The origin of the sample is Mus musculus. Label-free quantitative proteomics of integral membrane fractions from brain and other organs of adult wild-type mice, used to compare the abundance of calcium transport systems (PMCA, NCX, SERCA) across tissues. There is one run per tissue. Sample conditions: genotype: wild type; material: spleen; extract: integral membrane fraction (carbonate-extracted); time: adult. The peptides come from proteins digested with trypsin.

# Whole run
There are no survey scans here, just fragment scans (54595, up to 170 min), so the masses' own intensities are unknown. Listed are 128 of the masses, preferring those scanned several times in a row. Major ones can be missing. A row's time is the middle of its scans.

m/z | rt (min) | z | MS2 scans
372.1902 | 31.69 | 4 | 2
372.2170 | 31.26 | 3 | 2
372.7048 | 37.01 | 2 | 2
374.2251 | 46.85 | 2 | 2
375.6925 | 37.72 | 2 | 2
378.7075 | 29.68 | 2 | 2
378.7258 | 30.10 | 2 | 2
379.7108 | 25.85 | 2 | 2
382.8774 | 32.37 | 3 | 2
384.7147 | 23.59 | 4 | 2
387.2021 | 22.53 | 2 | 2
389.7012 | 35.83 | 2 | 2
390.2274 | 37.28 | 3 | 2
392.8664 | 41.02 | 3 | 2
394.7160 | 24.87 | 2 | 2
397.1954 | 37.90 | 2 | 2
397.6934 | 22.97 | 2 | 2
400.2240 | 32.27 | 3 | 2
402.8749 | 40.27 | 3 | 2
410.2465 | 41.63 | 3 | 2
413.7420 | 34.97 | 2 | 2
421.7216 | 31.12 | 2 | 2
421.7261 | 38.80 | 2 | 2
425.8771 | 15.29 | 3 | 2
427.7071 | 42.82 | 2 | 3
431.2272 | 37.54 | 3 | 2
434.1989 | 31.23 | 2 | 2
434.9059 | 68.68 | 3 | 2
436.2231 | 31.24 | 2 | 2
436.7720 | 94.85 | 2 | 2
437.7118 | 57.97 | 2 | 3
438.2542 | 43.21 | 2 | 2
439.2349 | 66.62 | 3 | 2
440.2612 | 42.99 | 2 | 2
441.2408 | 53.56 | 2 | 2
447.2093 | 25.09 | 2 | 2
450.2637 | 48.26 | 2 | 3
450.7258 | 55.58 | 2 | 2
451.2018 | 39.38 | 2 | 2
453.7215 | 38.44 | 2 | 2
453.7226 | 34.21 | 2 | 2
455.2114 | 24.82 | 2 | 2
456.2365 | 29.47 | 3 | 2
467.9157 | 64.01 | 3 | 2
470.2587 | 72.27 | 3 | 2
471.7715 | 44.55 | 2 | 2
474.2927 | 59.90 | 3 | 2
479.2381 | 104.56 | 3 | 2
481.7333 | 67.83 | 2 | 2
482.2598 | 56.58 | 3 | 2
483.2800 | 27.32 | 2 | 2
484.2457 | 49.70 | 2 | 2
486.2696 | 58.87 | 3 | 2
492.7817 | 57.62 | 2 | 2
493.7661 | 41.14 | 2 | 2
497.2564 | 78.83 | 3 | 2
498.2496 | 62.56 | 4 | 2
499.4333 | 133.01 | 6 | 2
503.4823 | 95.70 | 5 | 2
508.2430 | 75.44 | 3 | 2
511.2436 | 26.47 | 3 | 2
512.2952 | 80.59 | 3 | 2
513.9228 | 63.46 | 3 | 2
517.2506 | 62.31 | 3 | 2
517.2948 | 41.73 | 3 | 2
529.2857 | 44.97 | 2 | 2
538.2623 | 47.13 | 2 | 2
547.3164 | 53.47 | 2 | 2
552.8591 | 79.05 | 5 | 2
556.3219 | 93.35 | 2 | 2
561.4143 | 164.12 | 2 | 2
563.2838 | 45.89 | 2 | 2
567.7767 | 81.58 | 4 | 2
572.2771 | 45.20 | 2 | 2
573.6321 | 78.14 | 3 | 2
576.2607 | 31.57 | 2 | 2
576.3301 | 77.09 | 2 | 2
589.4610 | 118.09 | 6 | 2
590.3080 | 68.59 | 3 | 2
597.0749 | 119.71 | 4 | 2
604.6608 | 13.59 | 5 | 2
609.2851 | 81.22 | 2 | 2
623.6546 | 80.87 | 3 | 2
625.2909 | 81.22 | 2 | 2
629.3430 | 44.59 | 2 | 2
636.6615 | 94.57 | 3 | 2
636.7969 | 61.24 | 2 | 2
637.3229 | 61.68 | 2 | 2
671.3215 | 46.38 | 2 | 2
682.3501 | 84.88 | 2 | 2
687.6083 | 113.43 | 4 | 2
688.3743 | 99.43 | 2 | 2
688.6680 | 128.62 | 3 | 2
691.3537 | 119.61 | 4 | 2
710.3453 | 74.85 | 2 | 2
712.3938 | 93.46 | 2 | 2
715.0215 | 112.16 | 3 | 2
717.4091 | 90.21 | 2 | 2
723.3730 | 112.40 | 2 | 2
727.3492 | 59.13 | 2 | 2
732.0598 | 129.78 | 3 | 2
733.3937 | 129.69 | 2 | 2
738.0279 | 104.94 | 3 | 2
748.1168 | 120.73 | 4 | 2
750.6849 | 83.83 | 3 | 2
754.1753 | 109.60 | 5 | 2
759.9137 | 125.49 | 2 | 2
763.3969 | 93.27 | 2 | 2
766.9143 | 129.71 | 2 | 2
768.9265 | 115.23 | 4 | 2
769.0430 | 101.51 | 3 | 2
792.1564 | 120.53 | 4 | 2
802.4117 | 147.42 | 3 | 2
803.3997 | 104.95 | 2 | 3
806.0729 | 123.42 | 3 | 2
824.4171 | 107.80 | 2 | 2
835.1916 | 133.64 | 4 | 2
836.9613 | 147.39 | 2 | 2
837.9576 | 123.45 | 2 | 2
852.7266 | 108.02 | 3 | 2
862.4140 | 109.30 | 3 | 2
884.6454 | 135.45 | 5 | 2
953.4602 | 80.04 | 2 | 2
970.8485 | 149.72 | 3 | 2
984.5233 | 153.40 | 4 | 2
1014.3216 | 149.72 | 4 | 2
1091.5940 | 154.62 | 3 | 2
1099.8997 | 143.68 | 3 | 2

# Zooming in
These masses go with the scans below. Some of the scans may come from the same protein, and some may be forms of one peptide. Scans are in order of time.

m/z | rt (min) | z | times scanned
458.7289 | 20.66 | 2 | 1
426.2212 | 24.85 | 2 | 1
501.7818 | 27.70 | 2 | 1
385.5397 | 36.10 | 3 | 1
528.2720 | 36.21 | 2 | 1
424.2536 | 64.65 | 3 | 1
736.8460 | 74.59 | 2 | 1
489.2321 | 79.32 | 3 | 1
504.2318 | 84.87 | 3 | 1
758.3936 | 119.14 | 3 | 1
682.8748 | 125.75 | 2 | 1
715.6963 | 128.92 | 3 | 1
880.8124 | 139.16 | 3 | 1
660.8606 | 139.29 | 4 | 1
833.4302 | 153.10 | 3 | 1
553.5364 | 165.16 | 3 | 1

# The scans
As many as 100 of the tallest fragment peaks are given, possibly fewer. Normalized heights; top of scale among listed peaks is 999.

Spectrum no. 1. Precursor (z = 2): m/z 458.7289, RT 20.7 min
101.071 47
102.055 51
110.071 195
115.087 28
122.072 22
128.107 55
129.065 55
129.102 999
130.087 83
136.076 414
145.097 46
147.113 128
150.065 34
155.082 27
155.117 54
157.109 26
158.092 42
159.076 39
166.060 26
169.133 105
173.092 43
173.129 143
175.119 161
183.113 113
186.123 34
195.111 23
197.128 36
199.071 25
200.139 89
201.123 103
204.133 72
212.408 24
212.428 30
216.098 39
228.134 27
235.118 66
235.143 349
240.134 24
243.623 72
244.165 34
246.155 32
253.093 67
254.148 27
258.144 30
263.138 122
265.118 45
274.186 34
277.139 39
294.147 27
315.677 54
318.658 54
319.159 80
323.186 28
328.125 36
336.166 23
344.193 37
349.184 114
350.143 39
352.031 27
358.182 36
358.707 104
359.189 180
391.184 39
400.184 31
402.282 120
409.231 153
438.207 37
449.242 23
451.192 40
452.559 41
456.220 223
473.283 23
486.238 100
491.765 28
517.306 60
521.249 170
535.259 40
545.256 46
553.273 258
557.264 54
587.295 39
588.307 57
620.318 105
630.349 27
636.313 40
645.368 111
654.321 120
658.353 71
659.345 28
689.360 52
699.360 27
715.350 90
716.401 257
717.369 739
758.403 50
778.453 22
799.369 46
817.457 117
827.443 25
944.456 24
Fragment assignments: 147.113: y1, 204.133: y2, 319.159: y3, 456.220: y4, 553.273: y5, 277.139: y5^2, 654.321: y6, 263.138: b2, 129.102: y1-H2O, 130.087: y1-NH3, 186.123: y2-H2O, 438.207: y4-H2O, 535.259: y5-H2O, 636.313: y6-H2O, 318.658: y6-H2O^2, 799.369: y7-H2O, 235.143: a2, 336.166: internal TPH, 350.143: internal PHD, 451.192: internal TPHD, 110.071: immonium H, 136.076: immonium Y
Peptide candidates:
  VYTPHDGK (0.99)
From: Spectrin beta chain, erythrocytic (Sptb, P15508)

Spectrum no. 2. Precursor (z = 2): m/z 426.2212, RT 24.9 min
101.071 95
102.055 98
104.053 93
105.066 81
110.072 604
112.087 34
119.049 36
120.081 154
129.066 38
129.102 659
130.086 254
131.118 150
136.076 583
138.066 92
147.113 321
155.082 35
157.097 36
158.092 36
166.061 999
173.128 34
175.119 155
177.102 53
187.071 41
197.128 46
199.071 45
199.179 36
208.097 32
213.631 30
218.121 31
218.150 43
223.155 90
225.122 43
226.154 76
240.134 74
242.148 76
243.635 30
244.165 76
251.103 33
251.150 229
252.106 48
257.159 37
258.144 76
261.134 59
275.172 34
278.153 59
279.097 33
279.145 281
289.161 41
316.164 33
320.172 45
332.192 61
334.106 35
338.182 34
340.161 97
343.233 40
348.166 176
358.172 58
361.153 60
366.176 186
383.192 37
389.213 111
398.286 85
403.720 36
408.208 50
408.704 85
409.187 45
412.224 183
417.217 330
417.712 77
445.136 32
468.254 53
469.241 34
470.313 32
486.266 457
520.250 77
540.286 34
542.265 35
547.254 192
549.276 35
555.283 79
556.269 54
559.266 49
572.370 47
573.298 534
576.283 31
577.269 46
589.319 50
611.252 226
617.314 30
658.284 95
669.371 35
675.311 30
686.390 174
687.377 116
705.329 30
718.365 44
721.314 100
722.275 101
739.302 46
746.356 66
Fragment assignments: 147.113: y1, 275.172: y2, 332.192: y3, 389.213: y4, 486.266: y5, 243.635: y5^2, 573.298: y6, 166.061: b1, 279.145: b2, 366.176: b3, 520.250: b5, 577.269: b6, 705.329: b7, 129.102: y1-H2O, 130.086: y1-NH3, 257.159: y2-H2O, 258.144: y2-NH3, 469.241: y5-NH3, 555.283: y6-H2O, 556.269: y6-NH3, 261.134: b2-H2O, 348.166: b3-H2O, 559.266: b6-H2O, 138.066: a1, 251.150: a2, 338.182: a3, 549.276: a6, 417.217: parent-H2O^2, 417.712: parent-NH3^2, 155.082: internal PG, 340.161: internal PGGQ, 101.071: immonium Q, 110.072: immonium H
Peptide candidates:
  [Formyl]-HLSPGGQK (0.90)
From: Membrane-bound acylglycerophosphatidylinositol O-acyltransferase MBOAT7 (Mboat7, Q8CHK3)

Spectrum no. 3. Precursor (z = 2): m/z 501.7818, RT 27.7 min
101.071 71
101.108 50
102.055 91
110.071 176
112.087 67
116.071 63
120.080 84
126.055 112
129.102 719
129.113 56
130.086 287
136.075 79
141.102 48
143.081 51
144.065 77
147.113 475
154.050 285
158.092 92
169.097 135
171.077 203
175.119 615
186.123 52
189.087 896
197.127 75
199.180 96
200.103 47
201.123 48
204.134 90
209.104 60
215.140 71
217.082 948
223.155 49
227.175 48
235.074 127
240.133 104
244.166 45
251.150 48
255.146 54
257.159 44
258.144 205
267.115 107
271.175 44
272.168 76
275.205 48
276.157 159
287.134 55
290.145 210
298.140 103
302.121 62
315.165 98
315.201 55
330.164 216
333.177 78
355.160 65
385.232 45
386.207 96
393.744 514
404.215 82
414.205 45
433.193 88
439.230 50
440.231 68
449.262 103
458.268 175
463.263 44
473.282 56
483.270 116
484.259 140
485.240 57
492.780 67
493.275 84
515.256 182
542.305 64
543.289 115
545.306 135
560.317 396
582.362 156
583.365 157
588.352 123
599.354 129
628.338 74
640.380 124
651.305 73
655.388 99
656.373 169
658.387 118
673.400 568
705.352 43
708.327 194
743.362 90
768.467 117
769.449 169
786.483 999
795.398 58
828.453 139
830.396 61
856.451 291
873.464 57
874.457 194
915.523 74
Fragment assignments: 147.113: y1, 276.157: y2, 404.215: y3, 560.317: y4, 673.400: y5, 786.483: y6, 393.744: y6^2, 915.523: y7, 458.268: y7^2, 217.082: b2, 330.164: b3, 599.354: b5, 856.451: b7, 129.102: y1-H2O, 130.086: y1-NH3, 258.144: y2-H2O, 386.207: y3-H2O, 542.305: y4-H2O, 543.289: y4-NH3, 655.388: y5-H2O, 656.373: y5-NH3, 768.467: y6-H2O, 769.449: y6-NH3, 385.232: y6-NH3^2, 449.262: y7-H2O^2, 189.087: a2, 828.453: a7, 492.780: parent-H2O^2, 493.275: parent-NH3^2, 199.180: internal LI-CO, 227.175: internal LI, 101.071: immonium Q, 101.108: immonium K, 102.055: immonium E, 112.087: immonium R-NH3, 129.113: immonium R
Peptide candidates:
  SELIRQEK (0.99)
From: a variant or close relative of Spectrin beta chain, erythrocytic (Sptb, P15508)

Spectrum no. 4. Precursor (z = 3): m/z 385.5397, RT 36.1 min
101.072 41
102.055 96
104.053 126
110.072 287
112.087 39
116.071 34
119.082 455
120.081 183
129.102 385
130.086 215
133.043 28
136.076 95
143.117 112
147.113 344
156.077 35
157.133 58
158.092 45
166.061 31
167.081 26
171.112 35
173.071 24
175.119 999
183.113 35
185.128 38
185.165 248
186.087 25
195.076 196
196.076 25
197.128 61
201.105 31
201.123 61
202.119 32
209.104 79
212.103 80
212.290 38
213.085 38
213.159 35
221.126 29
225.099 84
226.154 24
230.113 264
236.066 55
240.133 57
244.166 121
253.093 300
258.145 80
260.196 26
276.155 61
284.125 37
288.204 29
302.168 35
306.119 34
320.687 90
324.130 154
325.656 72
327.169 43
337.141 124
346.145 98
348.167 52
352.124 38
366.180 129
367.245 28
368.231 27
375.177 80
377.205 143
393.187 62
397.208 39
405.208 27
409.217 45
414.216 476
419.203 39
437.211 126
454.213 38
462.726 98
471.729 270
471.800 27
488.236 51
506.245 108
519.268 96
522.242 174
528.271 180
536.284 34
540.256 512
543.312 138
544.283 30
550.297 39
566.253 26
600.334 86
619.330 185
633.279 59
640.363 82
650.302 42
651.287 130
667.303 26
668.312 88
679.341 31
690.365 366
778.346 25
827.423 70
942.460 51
Fragment assignments: 147.113: y1, 276.155: y2, 377.205: y3, 506.245: y4, 619.330: y5, 690.365: y6, 827.423: y7, 414.216: y7^2, 942.460: y8, 471.729: y8^2, 528.271: y9^2, 213.159: b2, 536.284: b5, 129.102: y1-H2O, 130.086: y1-NH3, 258.145: y2-H2O, 488.236: y4-H2O, 405.208: y7-H2O^2, 462.726: y8-H2O^2, 519.268: y9-H2O^2, 185.165: a2, 324.130: internal DHA, 366.180: internal IDH, 437.211: internal IDHA, 102.055: immonium E, 110.072: immonium H
Peptide candidates:
  VIDHAIETEK (0.99)
From: Spectrin beta chain, erythrocytic (Sptb, P15508)

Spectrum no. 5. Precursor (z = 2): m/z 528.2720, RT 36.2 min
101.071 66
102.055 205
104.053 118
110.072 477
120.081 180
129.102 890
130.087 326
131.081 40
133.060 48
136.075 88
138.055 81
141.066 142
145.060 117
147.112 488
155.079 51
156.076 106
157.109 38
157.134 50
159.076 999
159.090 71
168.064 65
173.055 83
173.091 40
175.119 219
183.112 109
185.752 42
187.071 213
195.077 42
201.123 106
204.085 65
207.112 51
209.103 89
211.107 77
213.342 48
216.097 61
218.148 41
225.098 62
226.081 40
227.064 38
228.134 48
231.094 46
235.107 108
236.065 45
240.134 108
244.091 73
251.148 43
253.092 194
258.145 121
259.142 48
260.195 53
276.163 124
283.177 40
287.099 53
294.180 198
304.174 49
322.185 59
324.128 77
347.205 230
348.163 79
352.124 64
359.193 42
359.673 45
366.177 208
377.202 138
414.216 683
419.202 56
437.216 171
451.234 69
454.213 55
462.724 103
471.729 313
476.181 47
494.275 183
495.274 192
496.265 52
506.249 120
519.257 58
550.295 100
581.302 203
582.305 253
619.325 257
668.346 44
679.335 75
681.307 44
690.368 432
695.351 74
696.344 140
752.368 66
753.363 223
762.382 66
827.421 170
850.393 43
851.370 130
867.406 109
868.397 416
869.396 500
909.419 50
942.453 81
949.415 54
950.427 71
Compared with scan 4, the neutral mass is about 99.07 Da lighter. Shared peaks include scan 4's y3, y4, y5, y6, y7, y7^2, y8 and y8^2. Shifted by that mass: scan 4's b5 to 437.216 (b4 here).
Fragment assignments: 147.112: y1, 377.202: y3, 506.249: y4, 619.325: y5, 690.368: y6, 827.421: y7, 414.216: y7^2, 942.453: y8, 471.729: y8^2, 366.177: b3, 437.216: b4, 550.295: b5, 679.335: b6, 909.419: b8, 129.102: y1-H2O, 130.087: y1-NH3, 258.145: y2-H2O, 359.193: y3-H2O, 462.724: y8-H2O^2, 211.107: b2-H2O, 348.163: b3-H2O, 419.202: b4-H2O, 762.382: b7-H2O, 201.123: a2, 519.257: parent-H2O^2, 322.185: internal HAI, 324.128: internal DHA, 102.055: immonium E, 110.072: immonium H
Peptide candidates:
  IDHAIETEK (0.99)
From: Spectrin beta chain, erythrocytic (Sptb, P15508)

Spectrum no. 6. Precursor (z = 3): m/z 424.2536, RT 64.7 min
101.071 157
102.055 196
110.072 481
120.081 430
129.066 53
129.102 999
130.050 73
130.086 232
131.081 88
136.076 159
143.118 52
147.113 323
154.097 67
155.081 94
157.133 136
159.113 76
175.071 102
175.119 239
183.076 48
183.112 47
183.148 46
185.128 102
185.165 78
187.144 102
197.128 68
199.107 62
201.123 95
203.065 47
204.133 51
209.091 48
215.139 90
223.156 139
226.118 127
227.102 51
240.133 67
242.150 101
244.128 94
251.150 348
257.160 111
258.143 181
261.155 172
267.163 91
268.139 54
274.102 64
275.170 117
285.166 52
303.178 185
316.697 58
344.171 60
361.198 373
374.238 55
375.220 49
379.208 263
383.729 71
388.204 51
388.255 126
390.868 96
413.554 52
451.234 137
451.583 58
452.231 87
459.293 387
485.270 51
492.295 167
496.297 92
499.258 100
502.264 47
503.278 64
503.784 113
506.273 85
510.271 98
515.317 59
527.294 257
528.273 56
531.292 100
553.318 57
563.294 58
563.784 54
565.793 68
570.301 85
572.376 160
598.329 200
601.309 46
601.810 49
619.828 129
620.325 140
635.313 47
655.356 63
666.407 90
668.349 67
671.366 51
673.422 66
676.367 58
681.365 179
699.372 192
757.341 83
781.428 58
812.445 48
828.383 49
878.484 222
Fragment assignments: 147.113: y1, 275.170: y2, 388.255: y3, 459.293: y4, 572.376: y5, 673.422: y6, 285.166: b2, 527.294: b4, 598.329: b5, 699.372: b6, 129.102: y1-H2O, 130.086: y1-NH3, 257.160: y2-H2O, 258.143: y2-NH3, 268.139: b2-NH3, 510.271: b4-NH3, 681.365: b6-H2O, 101.071: a1, 102.055: immonium E
Peptide candidates:
  QRLEATLALQK (0.99)
From: Spectrin beta chain, erythrocytic (Sptb, P15508)

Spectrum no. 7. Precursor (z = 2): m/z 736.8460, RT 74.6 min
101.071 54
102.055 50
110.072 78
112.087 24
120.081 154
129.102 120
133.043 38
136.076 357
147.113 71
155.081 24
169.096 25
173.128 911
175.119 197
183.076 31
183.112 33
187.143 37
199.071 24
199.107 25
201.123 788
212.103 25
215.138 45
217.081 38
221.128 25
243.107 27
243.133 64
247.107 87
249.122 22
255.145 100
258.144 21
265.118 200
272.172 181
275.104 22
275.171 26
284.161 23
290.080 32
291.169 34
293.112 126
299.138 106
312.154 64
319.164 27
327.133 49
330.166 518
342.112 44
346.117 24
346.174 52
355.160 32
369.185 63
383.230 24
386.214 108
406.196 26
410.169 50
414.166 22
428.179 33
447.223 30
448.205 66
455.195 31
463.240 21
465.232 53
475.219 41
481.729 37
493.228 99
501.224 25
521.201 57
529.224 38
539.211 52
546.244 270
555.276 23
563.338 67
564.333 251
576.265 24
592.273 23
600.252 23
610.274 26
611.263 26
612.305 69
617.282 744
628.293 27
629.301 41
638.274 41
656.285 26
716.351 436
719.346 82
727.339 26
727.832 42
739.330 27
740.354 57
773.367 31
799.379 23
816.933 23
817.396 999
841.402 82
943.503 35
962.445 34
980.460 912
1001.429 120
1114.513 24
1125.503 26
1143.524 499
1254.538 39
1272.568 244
Fragment assignments: 175.119: y1, 272.172: y2, 386.214: y3, 546.244: y4, 617.282: y5, 716.351: y6, 817.396: y7, 980.460: y8, 1143.524: y9, 1272.568: y10, 201.123: b2, 330.166: b3, 493.228: b4, 255.145: y2-NH3, 369.185: y3-NH3, 529.224: y4-NH3, 600.252: y5-NH3, 962.445: y8-H2O, 481.729: y8-H2O^2, 1125.503: y9-H2O, 183.112: b2-H2O, 312.154: b3-H2O, 475.219: b4-H2O, 739.330: b6-H2O, 173.128: a2, 465.232: a4, 727.832: parent-H2O^2, 212.103: internal NP, 215.138: internal LE-CO, 243.133: internal LE, 247.107: internal YT-H2O, 265.118: internal YT, 275.104: internal EY-H2O, 293.112: internal EY, 299.138: internal YY-CO, 327.133: internal YY, 346.117: internal AC[Carbamidomethyl]N, 406.196: internal LEY, 410.169: internal YYT-H2O, 428.179: internal YYT, 102.055: immonium E, 112.087: immonium R-NH3, 133.043: immonium C(cam), 136.076: immonium Y
Peptide candidates:
  SLEYYTVAC[Carbamidomethyl]NPR (0.99)
From: Eosinophil cationic protein 2 (Ear2, P97425)

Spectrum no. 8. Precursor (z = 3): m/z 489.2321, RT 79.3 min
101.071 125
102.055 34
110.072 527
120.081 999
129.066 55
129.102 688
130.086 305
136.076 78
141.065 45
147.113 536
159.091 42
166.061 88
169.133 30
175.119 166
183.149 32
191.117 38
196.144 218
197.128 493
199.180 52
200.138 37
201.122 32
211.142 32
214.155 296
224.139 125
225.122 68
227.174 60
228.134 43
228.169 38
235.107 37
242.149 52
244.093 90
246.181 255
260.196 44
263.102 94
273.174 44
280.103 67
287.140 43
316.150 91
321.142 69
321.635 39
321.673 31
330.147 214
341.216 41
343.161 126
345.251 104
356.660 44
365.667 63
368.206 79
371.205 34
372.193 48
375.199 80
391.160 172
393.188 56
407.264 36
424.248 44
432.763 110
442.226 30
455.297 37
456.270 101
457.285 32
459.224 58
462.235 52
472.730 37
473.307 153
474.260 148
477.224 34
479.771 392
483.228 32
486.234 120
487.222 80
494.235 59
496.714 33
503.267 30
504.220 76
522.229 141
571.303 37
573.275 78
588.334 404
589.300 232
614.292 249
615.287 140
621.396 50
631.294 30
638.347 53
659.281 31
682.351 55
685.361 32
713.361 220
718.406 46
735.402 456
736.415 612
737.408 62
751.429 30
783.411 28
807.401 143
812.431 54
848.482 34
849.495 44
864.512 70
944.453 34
Fragment assignments: 175.119: y1, 375.199: y3, 474.260: y4, 589.300: y5, 807.401: y7, 944.453: y8, 472.730: y8^2, 166.061: b1, 280.103: b2, 393.188: b3, 522.229: b4, 659.281: b5, 330.147: b5^2, 365.667: b6^2, 496.714: b8^2, 287.140: y2-NH3, 504.220: b4-H2O, 321.142: b5-H2O^2, 321.635: b5-NH3^2, 356.660: b6-H2O^2, 494.235: a4, 631.294: a5, 483.228: parent-H2O^3, 102.055: immonium E, 110.072: immonium H, 120.081: immonium F
Peptide candidates:
  [Formyl]-HNLEHAFDVAER (0.85)
From: Spectrin beta chain, erythrocytic (Sptb, P15508)

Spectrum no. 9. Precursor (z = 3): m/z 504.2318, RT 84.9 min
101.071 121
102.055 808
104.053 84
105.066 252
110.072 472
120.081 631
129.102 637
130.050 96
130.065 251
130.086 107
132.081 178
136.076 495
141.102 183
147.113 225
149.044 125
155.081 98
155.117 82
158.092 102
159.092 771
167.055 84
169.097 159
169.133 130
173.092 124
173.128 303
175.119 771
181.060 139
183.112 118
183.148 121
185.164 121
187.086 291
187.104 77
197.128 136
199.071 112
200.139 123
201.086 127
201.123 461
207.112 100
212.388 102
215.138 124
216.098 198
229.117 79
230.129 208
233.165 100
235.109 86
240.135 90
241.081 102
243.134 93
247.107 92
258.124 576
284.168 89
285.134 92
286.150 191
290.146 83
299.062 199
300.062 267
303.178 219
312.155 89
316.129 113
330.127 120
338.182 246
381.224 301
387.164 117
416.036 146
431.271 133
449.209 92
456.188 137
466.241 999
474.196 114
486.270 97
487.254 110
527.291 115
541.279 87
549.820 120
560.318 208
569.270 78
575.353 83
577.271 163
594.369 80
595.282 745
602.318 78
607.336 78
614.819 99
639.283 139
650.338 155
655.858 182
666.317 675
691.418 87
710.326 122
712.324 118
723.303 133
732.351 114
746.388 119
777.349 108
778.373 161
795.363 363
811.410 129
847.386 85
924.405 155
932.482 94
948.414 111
Fragment assignments: 175.119: y1, 303.178: y2, 466.241: y3, 595.282: y4, 666.317: y5, 795.363: y6, 924.405: y7, 258.124: b2, 387.164: b3, 474.196: b4, 158.092: y1-NH3, 286.150: y2-NH3, 449.209: y3-NH3, 577.271: y4-H2O, 777.349: y6-H2O, 456.188: b4-H2O, 569.270: b5-H2O, 230.129: a2, 330.127: internal EEA, 101.071: immonium Q, 102.055: immonium E, 136.076: immonium Y, 159.092: immonium W
Peptide candidates:
  AWESLEEAEYQR (0.99)
From: Spectrin beta chain, erythrocytic (Sptb, P15508)

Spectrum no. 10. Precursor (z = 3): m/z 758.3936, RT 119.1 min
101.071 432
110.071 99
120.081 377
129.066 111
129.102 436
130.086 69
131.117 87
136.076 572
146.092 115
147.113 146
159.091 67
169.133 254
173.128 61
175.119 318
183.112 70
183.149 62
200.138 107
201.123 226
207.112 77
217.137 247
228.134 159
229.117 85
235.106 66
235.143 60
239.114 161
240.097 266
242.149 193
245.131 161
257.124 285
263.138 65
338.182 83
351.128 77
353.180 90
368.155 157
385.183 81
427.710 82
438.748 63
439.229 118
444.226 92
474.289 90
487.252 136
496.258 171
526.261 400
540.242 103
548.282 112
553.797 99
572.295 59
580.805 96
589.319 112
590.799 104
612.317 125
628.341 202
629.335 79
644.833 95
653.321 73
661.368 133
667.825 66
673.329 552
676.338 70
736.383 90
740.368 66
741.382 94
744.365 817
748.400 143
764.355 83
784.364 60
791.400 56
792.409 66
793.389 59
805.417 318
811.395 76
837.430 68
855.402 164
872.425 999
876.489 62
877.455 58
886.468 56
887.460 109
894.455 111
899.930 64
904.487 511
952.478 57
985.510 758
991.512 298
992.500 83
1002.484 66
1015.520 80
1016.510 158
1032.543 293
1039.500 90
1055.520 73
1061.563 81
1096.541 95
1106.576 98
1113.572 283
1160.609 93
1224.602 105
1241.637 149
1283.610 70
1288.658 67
Fragment assignments: 175.119: y1, 338.182: y2, 439.229: y3, 526.261: y4, 673.329: y5, 744.365: y6, 872.425: y7, 985.510: y8, 1113.572: y9, 1241.637: y10, 548.282: b5, 661.368: b6, 748.400: b7, 805.417: b8, 904.487: b9, 1032.543: b10, 1160.609: b11, 580.805: b11^2, 1288.658: b12, 644.833: b12^2, 855.402: y7-NH3, 427.710: y7-H2O^2, 1096.541: y9-NH3, 1224.602: y10-NH3, 612.317: y10-H2O^2, 676.338: y11-H2O^2, 444.226: b4-NH3, 886.468: b9-H2O, 887.460: b9-NH3, 1015.520: b10-NH3, 572.295: b11-NH3^2, 792.409: b15-NH3^2, 876.489: a9, 173.128: internal SL-CO, 183.112: internal SL-H2O, 200.138: internal VQ-CO, 201.123: internal SL, 207.112: internal FS-CO, 228.134: internal VQ, 235.106: internal FS, 242.149: internal QL, 257.124: internal QQ, 385.183: internal QQQ, 101.071: immonium Q, 120.081: immonium F, 136.076: immonium Y
Peptide candidates:
  KFANSLSGVQQQLQAFSTYR (0.99)
From: Spectrin beta chain, erythrocytic (Sptb, P15508)

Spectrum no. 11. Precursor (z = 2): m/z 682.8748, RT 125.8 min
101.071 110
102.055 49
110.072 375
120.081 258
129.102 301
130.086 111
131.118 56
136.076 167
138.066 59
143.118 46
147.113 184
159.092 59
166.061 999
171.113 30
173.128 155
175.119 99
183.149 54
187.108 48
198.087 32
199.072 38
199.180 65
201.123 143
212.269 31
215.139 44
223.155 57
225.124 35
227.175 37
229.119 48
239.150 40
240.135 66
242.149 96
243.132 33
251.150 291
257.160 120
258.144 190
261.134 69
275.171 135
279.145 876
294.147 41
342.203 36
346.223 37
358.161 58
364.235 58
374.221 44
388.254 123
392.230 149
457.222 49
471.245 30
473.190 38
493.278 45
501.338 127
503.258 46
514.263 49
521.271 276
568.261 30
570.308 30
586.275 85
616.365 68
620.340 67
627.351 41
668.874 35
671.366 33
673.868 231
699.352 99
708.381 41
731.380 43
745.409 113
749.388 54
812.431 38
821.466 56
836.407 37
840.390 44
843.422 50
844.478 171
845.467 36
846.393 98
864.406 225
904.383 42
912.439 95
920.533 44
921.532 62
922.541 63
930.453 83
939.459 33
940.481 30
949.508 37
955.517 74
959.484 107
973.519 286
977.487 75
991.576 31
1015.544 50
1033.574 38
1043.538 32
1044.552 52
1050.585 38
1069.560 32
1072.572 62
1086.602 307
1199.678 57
Fragment assignments: 147.113: y1, 275.171: y2, 388.254: y3, 501.338: y4, 616.365: y5, 745.409: y6, 844.478: y7, 973.519: y8, 1086.602: y9, 1199.678: y10, 166.061: b1, 279.145: b2, 392.230: b3, 521.271: b4, 620.340: b5, 749.388: b6, 864.406: b7, 977.487: b8, 129.102: y1-H2O, 130.086: y1-NH3, 257.160: y2-H2O, 258.144: y2-NH3, 955.517: y8-H2O, 261.134: b2-H2O, 374.221: b3-H2O, 503.258: b4-H2O, 846.393: b7-H2O, 959.484: b8-H2O, 1072.572: b9-H2O, 138.066: a1, 251.150: a2, 364.235: a3, 493.278: a4, 673.868: parent-H2O^2, 199.180: internal LL-CO, 201.123: internal EV-CO, 215.139: internal LE-CO, 225.124: internal LE-H2O, 227.175: internal LL, 229.119: internal EV, 242.149: internal LQ, 243.132: internal LE, 342.203: internal LEV, 358.161: internal EVE, 471.245: internal LEVE, 473.190: internal EVED, 101.071: immonium Q, 102.055: immonium E, 110.072: immonium H
Peptide candidates:
  [Formyl]-HLLEVEDLLQK (0.90)
From: Spectrin beta chain, erythrocytic (Sptb, P15508)

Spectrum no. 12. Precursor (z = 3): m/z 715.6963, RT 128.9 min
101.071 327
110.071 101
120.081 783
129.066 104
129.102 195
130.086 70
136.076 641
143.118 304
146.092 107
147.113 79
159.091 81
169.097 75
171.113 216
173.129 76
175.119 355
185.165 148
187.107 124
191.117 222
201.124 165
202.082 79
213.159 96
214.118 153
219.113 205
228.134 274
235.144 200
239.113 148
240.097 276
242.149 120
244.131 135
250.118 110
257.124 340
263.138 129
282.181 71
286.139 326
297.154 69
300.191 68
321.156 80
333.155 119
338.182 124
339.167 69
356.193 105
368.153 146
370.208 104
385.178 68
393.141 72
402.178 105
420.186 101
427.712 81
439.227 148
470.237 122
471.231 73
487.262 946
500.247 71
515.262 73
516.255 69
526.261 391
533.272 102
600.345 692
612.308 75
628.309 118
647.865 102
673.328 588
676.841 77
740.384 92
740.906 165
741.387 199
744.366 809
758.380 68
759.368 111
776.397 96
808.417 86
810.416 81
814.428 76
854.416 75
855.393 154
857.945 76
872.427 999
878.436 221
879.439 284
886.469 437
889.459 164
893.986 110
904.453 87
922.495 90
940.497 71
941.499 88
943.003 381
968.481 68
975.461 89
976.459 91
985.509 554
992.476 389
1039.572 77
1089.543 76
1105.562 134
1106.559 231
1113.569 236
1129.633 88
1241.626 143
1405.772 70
Relative to scan 10, this peptide measures about 128.09 Da lighter. The peaks in common include scan 10's y3, y4, y5, y6, y7, y8, y9 and y10. Moved by the same mass: scan 10's b5 to 420.186 (b4 here), b6 to 533.272 (b5 here), b9 to 776.397 (b8 here), b10 to 904.453 (b9 here).
Fragment assignments: 175.119: y1, 338.182: y2, 439.227: y3, 526.261: y4, 673.328: y5, 744.366: y6, 872.427: y7, 985.509: y8, 1113.569: y9, 1241.626: y10, 219.113: b2, 333.155: b3, 420.186: b4, 533.272: b5, 776.397: b8, 904.453: b9, 321.156: y2-NH3, 854.416: y7-H2O, 855.393: y7-NH3, 427.712: y7-H2O^2, 968.481: y8-NH3, 612.308: y10-H2O^2, 402.178: b4-H2O, 515.262: b5-H2O, 758.380: b8-H2O, 759.368: b8-NH3, 191.117: a2, 173.129: internal SL-CO, 201.124: internal SL, 202.082: internal NS, 228.134: internal VQ, 242.149: internal QL, 244.131: internal SGV, 257.124: internal QQ, 356.193: internal VQQ, 370.208: internal QQL, 101.071: immonium Q, 120.081: immonium F, 136.076: immonium Y
Peptide candidates:
  FANSLSGVQQQLQAFSTYR (0.99)
From: Spectrin beta chain, erythrocytic (Sptb, P15508)
Looks chimeric with: GIDVQQVSLVINYDLPTNR, charge 3, m/z 715.38; its peaks: 171.113: b2, 286.139: b3, 487.262: y4, 600.345: y5, 878.436: y7, 992.476: y8, 1039.572: b10, 1105.562: y9

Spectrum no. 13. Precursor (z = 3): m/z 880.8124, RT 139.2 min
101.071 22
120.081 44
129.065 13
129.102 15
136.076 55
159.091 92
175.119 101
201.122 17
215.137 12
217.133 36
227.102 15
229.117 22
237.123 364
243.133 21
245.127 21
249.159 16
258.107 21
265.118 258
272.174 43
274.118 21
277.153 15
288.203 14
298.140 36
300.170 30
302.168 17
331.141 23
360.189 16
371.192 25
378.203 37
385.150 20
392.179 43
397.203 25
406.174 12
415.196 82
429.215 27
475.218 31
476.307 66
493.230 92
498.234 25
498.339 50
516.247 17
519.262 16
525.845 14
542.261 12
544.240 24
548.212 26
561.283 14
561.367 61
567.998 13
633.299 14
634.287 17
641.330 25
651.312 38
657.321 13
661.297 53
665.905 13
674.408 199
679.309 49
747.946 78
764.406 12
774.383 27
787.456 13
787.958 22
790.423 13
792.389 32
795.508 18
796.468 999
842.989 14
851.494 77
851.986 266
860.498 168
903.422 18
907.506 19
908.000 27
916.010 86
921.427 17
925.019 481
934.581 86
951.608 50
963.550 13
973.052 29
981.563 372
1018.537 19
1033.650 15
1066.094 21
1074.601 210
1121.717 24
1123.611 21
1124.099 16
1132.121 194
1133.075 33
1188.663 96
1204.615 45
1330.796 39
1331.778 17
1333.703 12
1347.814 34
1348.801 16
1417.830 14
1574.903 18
Fragment assignments: 175.119: y1, 288.203: y2, 498.339: y4, 951.608: y8, 476.307: y8^2, 525.845: y9^2, 1121.717: y10, 561.367: y10^2, 1347.814: y12, 674.408: y12^2, 747.946: y13^2, 796.468: y14^2, 860.498: y15^2, 925.019: y16^2, 981.563: y17^2, 1074.601: y18^2, 1132.121: y19^2, 1188.663: y20^2, 265.118: b2, 378.203: b3, 493.230: b4, 679.309: b5, 792.389: b6, 921.427: b7, 934.581: y8-NH3, 1033.650: y9-NH3, 1330.796: y12-NH3, 1574.903: y14-NH3, 787.958: y14-NH3^2, 851.494: y15-H2O^2, 851.986: y15-NH3^2, 916.010: y16-H2O^2, 973.052: y17-NH3^2, 1066.094: y18-NH3^2, 1123.611: y19-NH3^2, 360.189: b3-H2O, 475.218: b4-H2O, 661.297: b5-H2O, 774.383: b6-H2O, 903.422: b7-H2O, 237.123: a2, 651.312: a5, 201.122: internal SL, 215.137: internal LE-CO, 217.133: internal PF-CO, 227.102: internal PE, 229.117: internal LD, 243.133: internal LE, 245.127: internal PF, 249.159: internal YL-CO, 258.107: internal EQ, 272.174: internal WL-CO, 277.153: internal YL, 298.140: internal PEA, 300.170: internal WL, 371.192: internal LEQ, 392.179: internal YLD, 415.196: internal LDW, 429.215: internal WLE, 542.261: internal PFPEA, 544.240: internal DWLE, 641.330: internal PFPEAV, 101.071: immonium Q, 120.081: immonium F, 136.076: immonium Y, 159.091: immonium W
Peptide candidates:
  TYLDWLEQPFPEAVPSLRPLLR (0.99)
From: Membrane-bound acylglycerophosphatidylinositol O-acyltransferase MBOAT7 (Mboat7, Q8CHK3)

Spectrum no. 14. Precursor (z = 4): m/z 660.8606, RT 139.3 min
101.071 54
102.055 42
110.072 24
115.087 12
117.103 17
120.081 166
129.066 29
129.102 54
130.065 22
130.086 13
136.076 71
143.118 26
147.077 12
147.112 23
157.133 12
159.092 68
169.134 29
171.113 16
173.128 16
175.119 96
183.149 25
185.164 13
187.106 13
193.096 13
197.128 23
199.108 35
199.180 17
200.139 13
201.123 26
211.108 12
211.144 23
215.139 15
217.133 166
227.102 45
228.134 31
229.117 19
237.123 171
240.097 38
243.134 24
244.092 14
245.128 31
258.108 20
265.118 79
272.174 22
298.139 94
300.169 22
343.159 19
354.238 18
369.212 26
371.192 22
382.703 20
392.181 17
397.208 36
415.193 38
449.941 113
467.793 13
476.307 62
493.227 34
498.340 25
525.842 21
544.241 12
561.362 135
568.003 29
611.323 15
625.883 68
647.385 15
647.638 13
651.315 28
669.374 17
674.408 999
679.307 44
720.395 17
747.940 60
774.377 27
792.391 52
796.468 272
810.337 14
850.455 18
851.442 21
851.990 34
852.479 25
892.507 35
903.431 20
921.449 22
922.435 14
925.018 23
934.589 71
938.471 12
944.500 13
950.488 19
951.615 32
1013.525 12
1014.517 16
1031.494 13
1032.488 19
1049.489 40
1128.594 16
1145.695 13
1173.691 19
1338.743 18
The same neutral mass as scan 13, in a different charge state and at about the same time. Recurring here: that scan's y8, y8^2, y9^2, y10^2, y12^2, y13^2, y14^2 and y16^2.
Fragment assignments: 175.119: y1, 498.340: y4, 951.615: y8, 476.307: y8^2, 525.842: y9^2, 561.362: y10^2, 625.883: y11^2, 674.408: y12^2, 449.941: y12^3, 747.940: y13^2, 796.468: y14^2, 925.018: y16^2, 265.118: b2, 493.227: b4, 679.307: b5, 792.391: b6, 1049.489: b8, 934.589: y8-NH3, 467.793: y8-NH3^2, 851.990: y15-NH3^2, 774.377: b6-H2O, 903.431: b7-H2O, 237.123: a2, 651.315: a5, 143.118: internal AV-CO, 169.134: internal VP-CO, 171.113: internal AV, 173.128: internal SL-CO, 183.149: internal PL-CO, 197.128: internal VP, 199.108: internal PE-CO, 201.123: internal SL, 211.144: internal PL, 215.139: internal LE-CO, 217.133: internal PF-CO, 227.102: internal PE, 229.117: internal LD, 240.097: internal EQ-H2O, 243.134: internal LE, 245.128: internal PF, 258.108: internal EQ, 272.174: internal WL-CO, 298.139: internal PEA, 300.169: internal WL, 371.192: internal LEQ, 392.181: internal YLD, 397.208: internal PEAV, 544.241: internal DWLE, 101.071: immonium Q, 102.055: immonium E, 120.081: immonium F, 136.076: immonium Y, 159.092: immonium W
Peptide candidates:
  TYLDWLEQPFPEAVPSLRPLLR (0.99)
From: Membrane-bound acylglycerophosphatidylinositol O-acyltransferase MBOAT7 (Mboat7, Q8CHK3)

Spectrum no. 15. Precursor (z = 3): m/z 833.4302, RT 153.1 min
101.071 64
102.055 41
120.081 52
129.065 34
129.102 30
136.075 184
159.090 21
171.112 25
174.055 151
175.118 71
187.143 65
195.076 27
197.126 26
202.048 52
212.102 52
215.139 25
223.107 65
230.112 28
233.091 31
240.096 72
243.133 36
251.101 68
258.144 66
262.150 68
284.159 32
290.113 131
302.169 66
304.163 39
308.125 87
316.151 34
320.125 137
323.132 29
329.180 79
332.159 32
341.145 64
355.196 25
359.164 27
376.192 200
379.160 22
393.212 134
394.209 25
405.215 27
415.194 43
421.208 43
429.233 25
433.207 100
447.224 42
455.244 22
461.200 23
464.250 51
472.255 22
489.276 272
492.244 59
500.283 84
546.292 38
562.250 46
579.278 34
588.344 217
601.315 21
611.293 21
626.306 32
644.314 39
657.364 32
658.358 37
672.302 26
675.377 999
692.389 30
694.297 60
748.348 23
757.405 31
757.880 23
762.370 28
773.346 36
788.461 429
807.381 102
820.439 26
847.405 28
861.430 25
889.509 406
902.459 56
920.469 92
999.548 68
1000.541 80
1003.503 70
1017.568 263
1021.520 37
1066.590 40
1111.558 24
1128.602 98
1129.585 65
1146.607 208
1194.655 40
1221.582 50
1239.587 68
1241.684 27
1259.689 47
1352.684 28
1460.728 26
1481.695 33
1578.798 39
Fragment assignments: 175.118: y1, 262.150: y2, 376.192: y3, 489.276: y4, 588.344: y5, 675.377: y6, 788.461: y7, 889.509: y8, 1017.568: y9, 1146.607: y10, 1259.689: y11, 1578.798: y13, 251.101: b2, 308.125: b3, 421.208: b4, 492.244: b5, 579.278: b6, 694.297: b7, 807.381: b8, 920.469: b9, 1021.520: b10, 1239.587: b11, 1352.684: b12, 1481.695: b13, 359.164: y3-NH3, 472.255: y4-NH3, 657.364: y6-H2O, 658.358: y6-NH3, 999.548: y9-H2O, 1000.541: y9-NH3, 500.283: y9-H2O^2, 1128.602: y10-H2O, 1129.585: y10-NH3, 1241.684: y11-H2O, 1460.728: y12-NH3, 233.091: b2-H2O, 290.113: b3-H2O, 902.459: b9-H2O, 1003.503: b10-H2O, 1221.582: b11-H2O, 223.107: a2, 393.212: a4, 464.250: a5, 171.112: internal GL, 187.143: internal LT-CO, 197.126: internal LT-H2O, 212.102: internal QT-H2O, 215.139: internal LT, 230.112: internal QT, 243.133: internal IE, 258.144: internal SGL, 284.159: internal TIS-H2O, 302.169: internal TIS, 304.163: internal W[Dioxidation]I-CO, 316.151: internal SDL, 320.125: internal TW[Dioxidation], 329.180: internal SGLA, 332.159: internal W[Dioxidation]I, 415.194: internal LTW[Dioxidation]-H2O, 429.233: internal SDLL, 433.207: internal LTW[Dioxidation], 461.200: internal W[Dioxidation]IE, 546.292: internal LLTW[Dioxidation], 562.250: internal TW[Dioxidation]IE, 101.071: immonium Q, 102.055: immonium E, 136.075: immonium Y, 159.090: immonium W
Peptide candidates:
  YSGLASDLLTW[Dioxidation]IEQTISVLNSR (0.90)
From: Spectrin beta chain, erythrocytic (Sptb, P15508)

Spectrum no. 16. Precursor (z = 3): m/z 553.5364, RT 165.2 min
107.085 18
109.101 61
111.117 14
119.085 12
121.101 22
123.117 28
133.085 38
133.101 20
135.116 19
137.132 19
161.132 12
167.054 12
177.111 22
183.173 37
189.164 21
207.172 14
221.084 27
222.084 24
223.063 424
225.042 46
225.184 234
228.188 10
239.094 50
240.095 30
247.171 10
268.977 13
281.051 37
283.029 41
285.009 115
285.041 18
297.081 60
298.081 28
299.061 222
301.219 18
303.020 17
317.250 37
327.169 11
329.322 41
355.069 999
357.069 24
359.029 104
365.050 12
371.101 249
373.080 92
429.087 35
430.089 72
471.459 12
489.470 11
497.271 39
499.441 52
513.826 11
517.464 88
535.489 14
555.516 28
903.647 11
Fragment assignments: no ion series assigned
Peptide candidates: no reliable match

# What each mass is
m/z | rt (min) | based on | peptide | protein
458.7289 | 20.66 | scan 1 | VYTPHDGK | Sptb
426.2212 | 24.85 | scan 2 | [Formyl]-HLSPGGQK | Mboat7
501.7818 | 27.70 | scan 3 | SELIRQEK | a variant or close relative of Sptb
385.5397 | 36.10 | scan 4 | VIDHAIETEK | Sptb
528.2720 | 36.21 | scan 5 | IDHAIETEK | Sptb
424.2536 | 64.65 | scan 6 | QRLEATLALQK | Sptb
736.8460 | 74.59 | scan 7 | SLEYYTVAC[Carbamidomethyl]NPR | Ear2
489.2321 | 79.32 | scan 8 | [Formyl]-HNLEHAFDVAER | Sptb
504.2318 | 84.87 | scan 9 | AWESLEEAEYQR | Sptb
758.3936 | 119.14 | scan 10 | KFANSLSGVQQQLQAFSTYR | Sptb
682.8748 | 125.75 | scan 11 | [Formyl]-HLLEVEDLLQK | Sptb
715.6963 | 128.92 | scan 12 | FANSLSGVQQQLQAFSTYR | Sptb
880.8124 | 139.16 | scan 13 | TYLDWLEQPFPEAVPSLRPLLR | Mboat7
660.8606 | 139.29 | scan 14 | TYLDWLEQPFPEAVPSLRPLLR | Mboat7
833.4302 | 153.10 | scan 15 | YSGLASDLLTW[Dioxidation]IEQTISVLNSR | Sptb
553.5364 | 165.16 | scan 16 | unknown | -

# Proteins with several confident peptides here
- Scans 1, 3, 4, 5, 6, 8, 9, 10, 11, 12 and 15: 11 peptides of Spectrin beta chain, erythrocytic (Sptb, P15508) or of its close relatives.
- Scans 2, 13 and 14: 2 peptides of Membrane-bound acylglycerophosphatidylinositol O-acyltransferase MBOAT7 (Mboat7, Q8CHK3). These scans cover residues 172-193 and 386-393 of its 473 residues.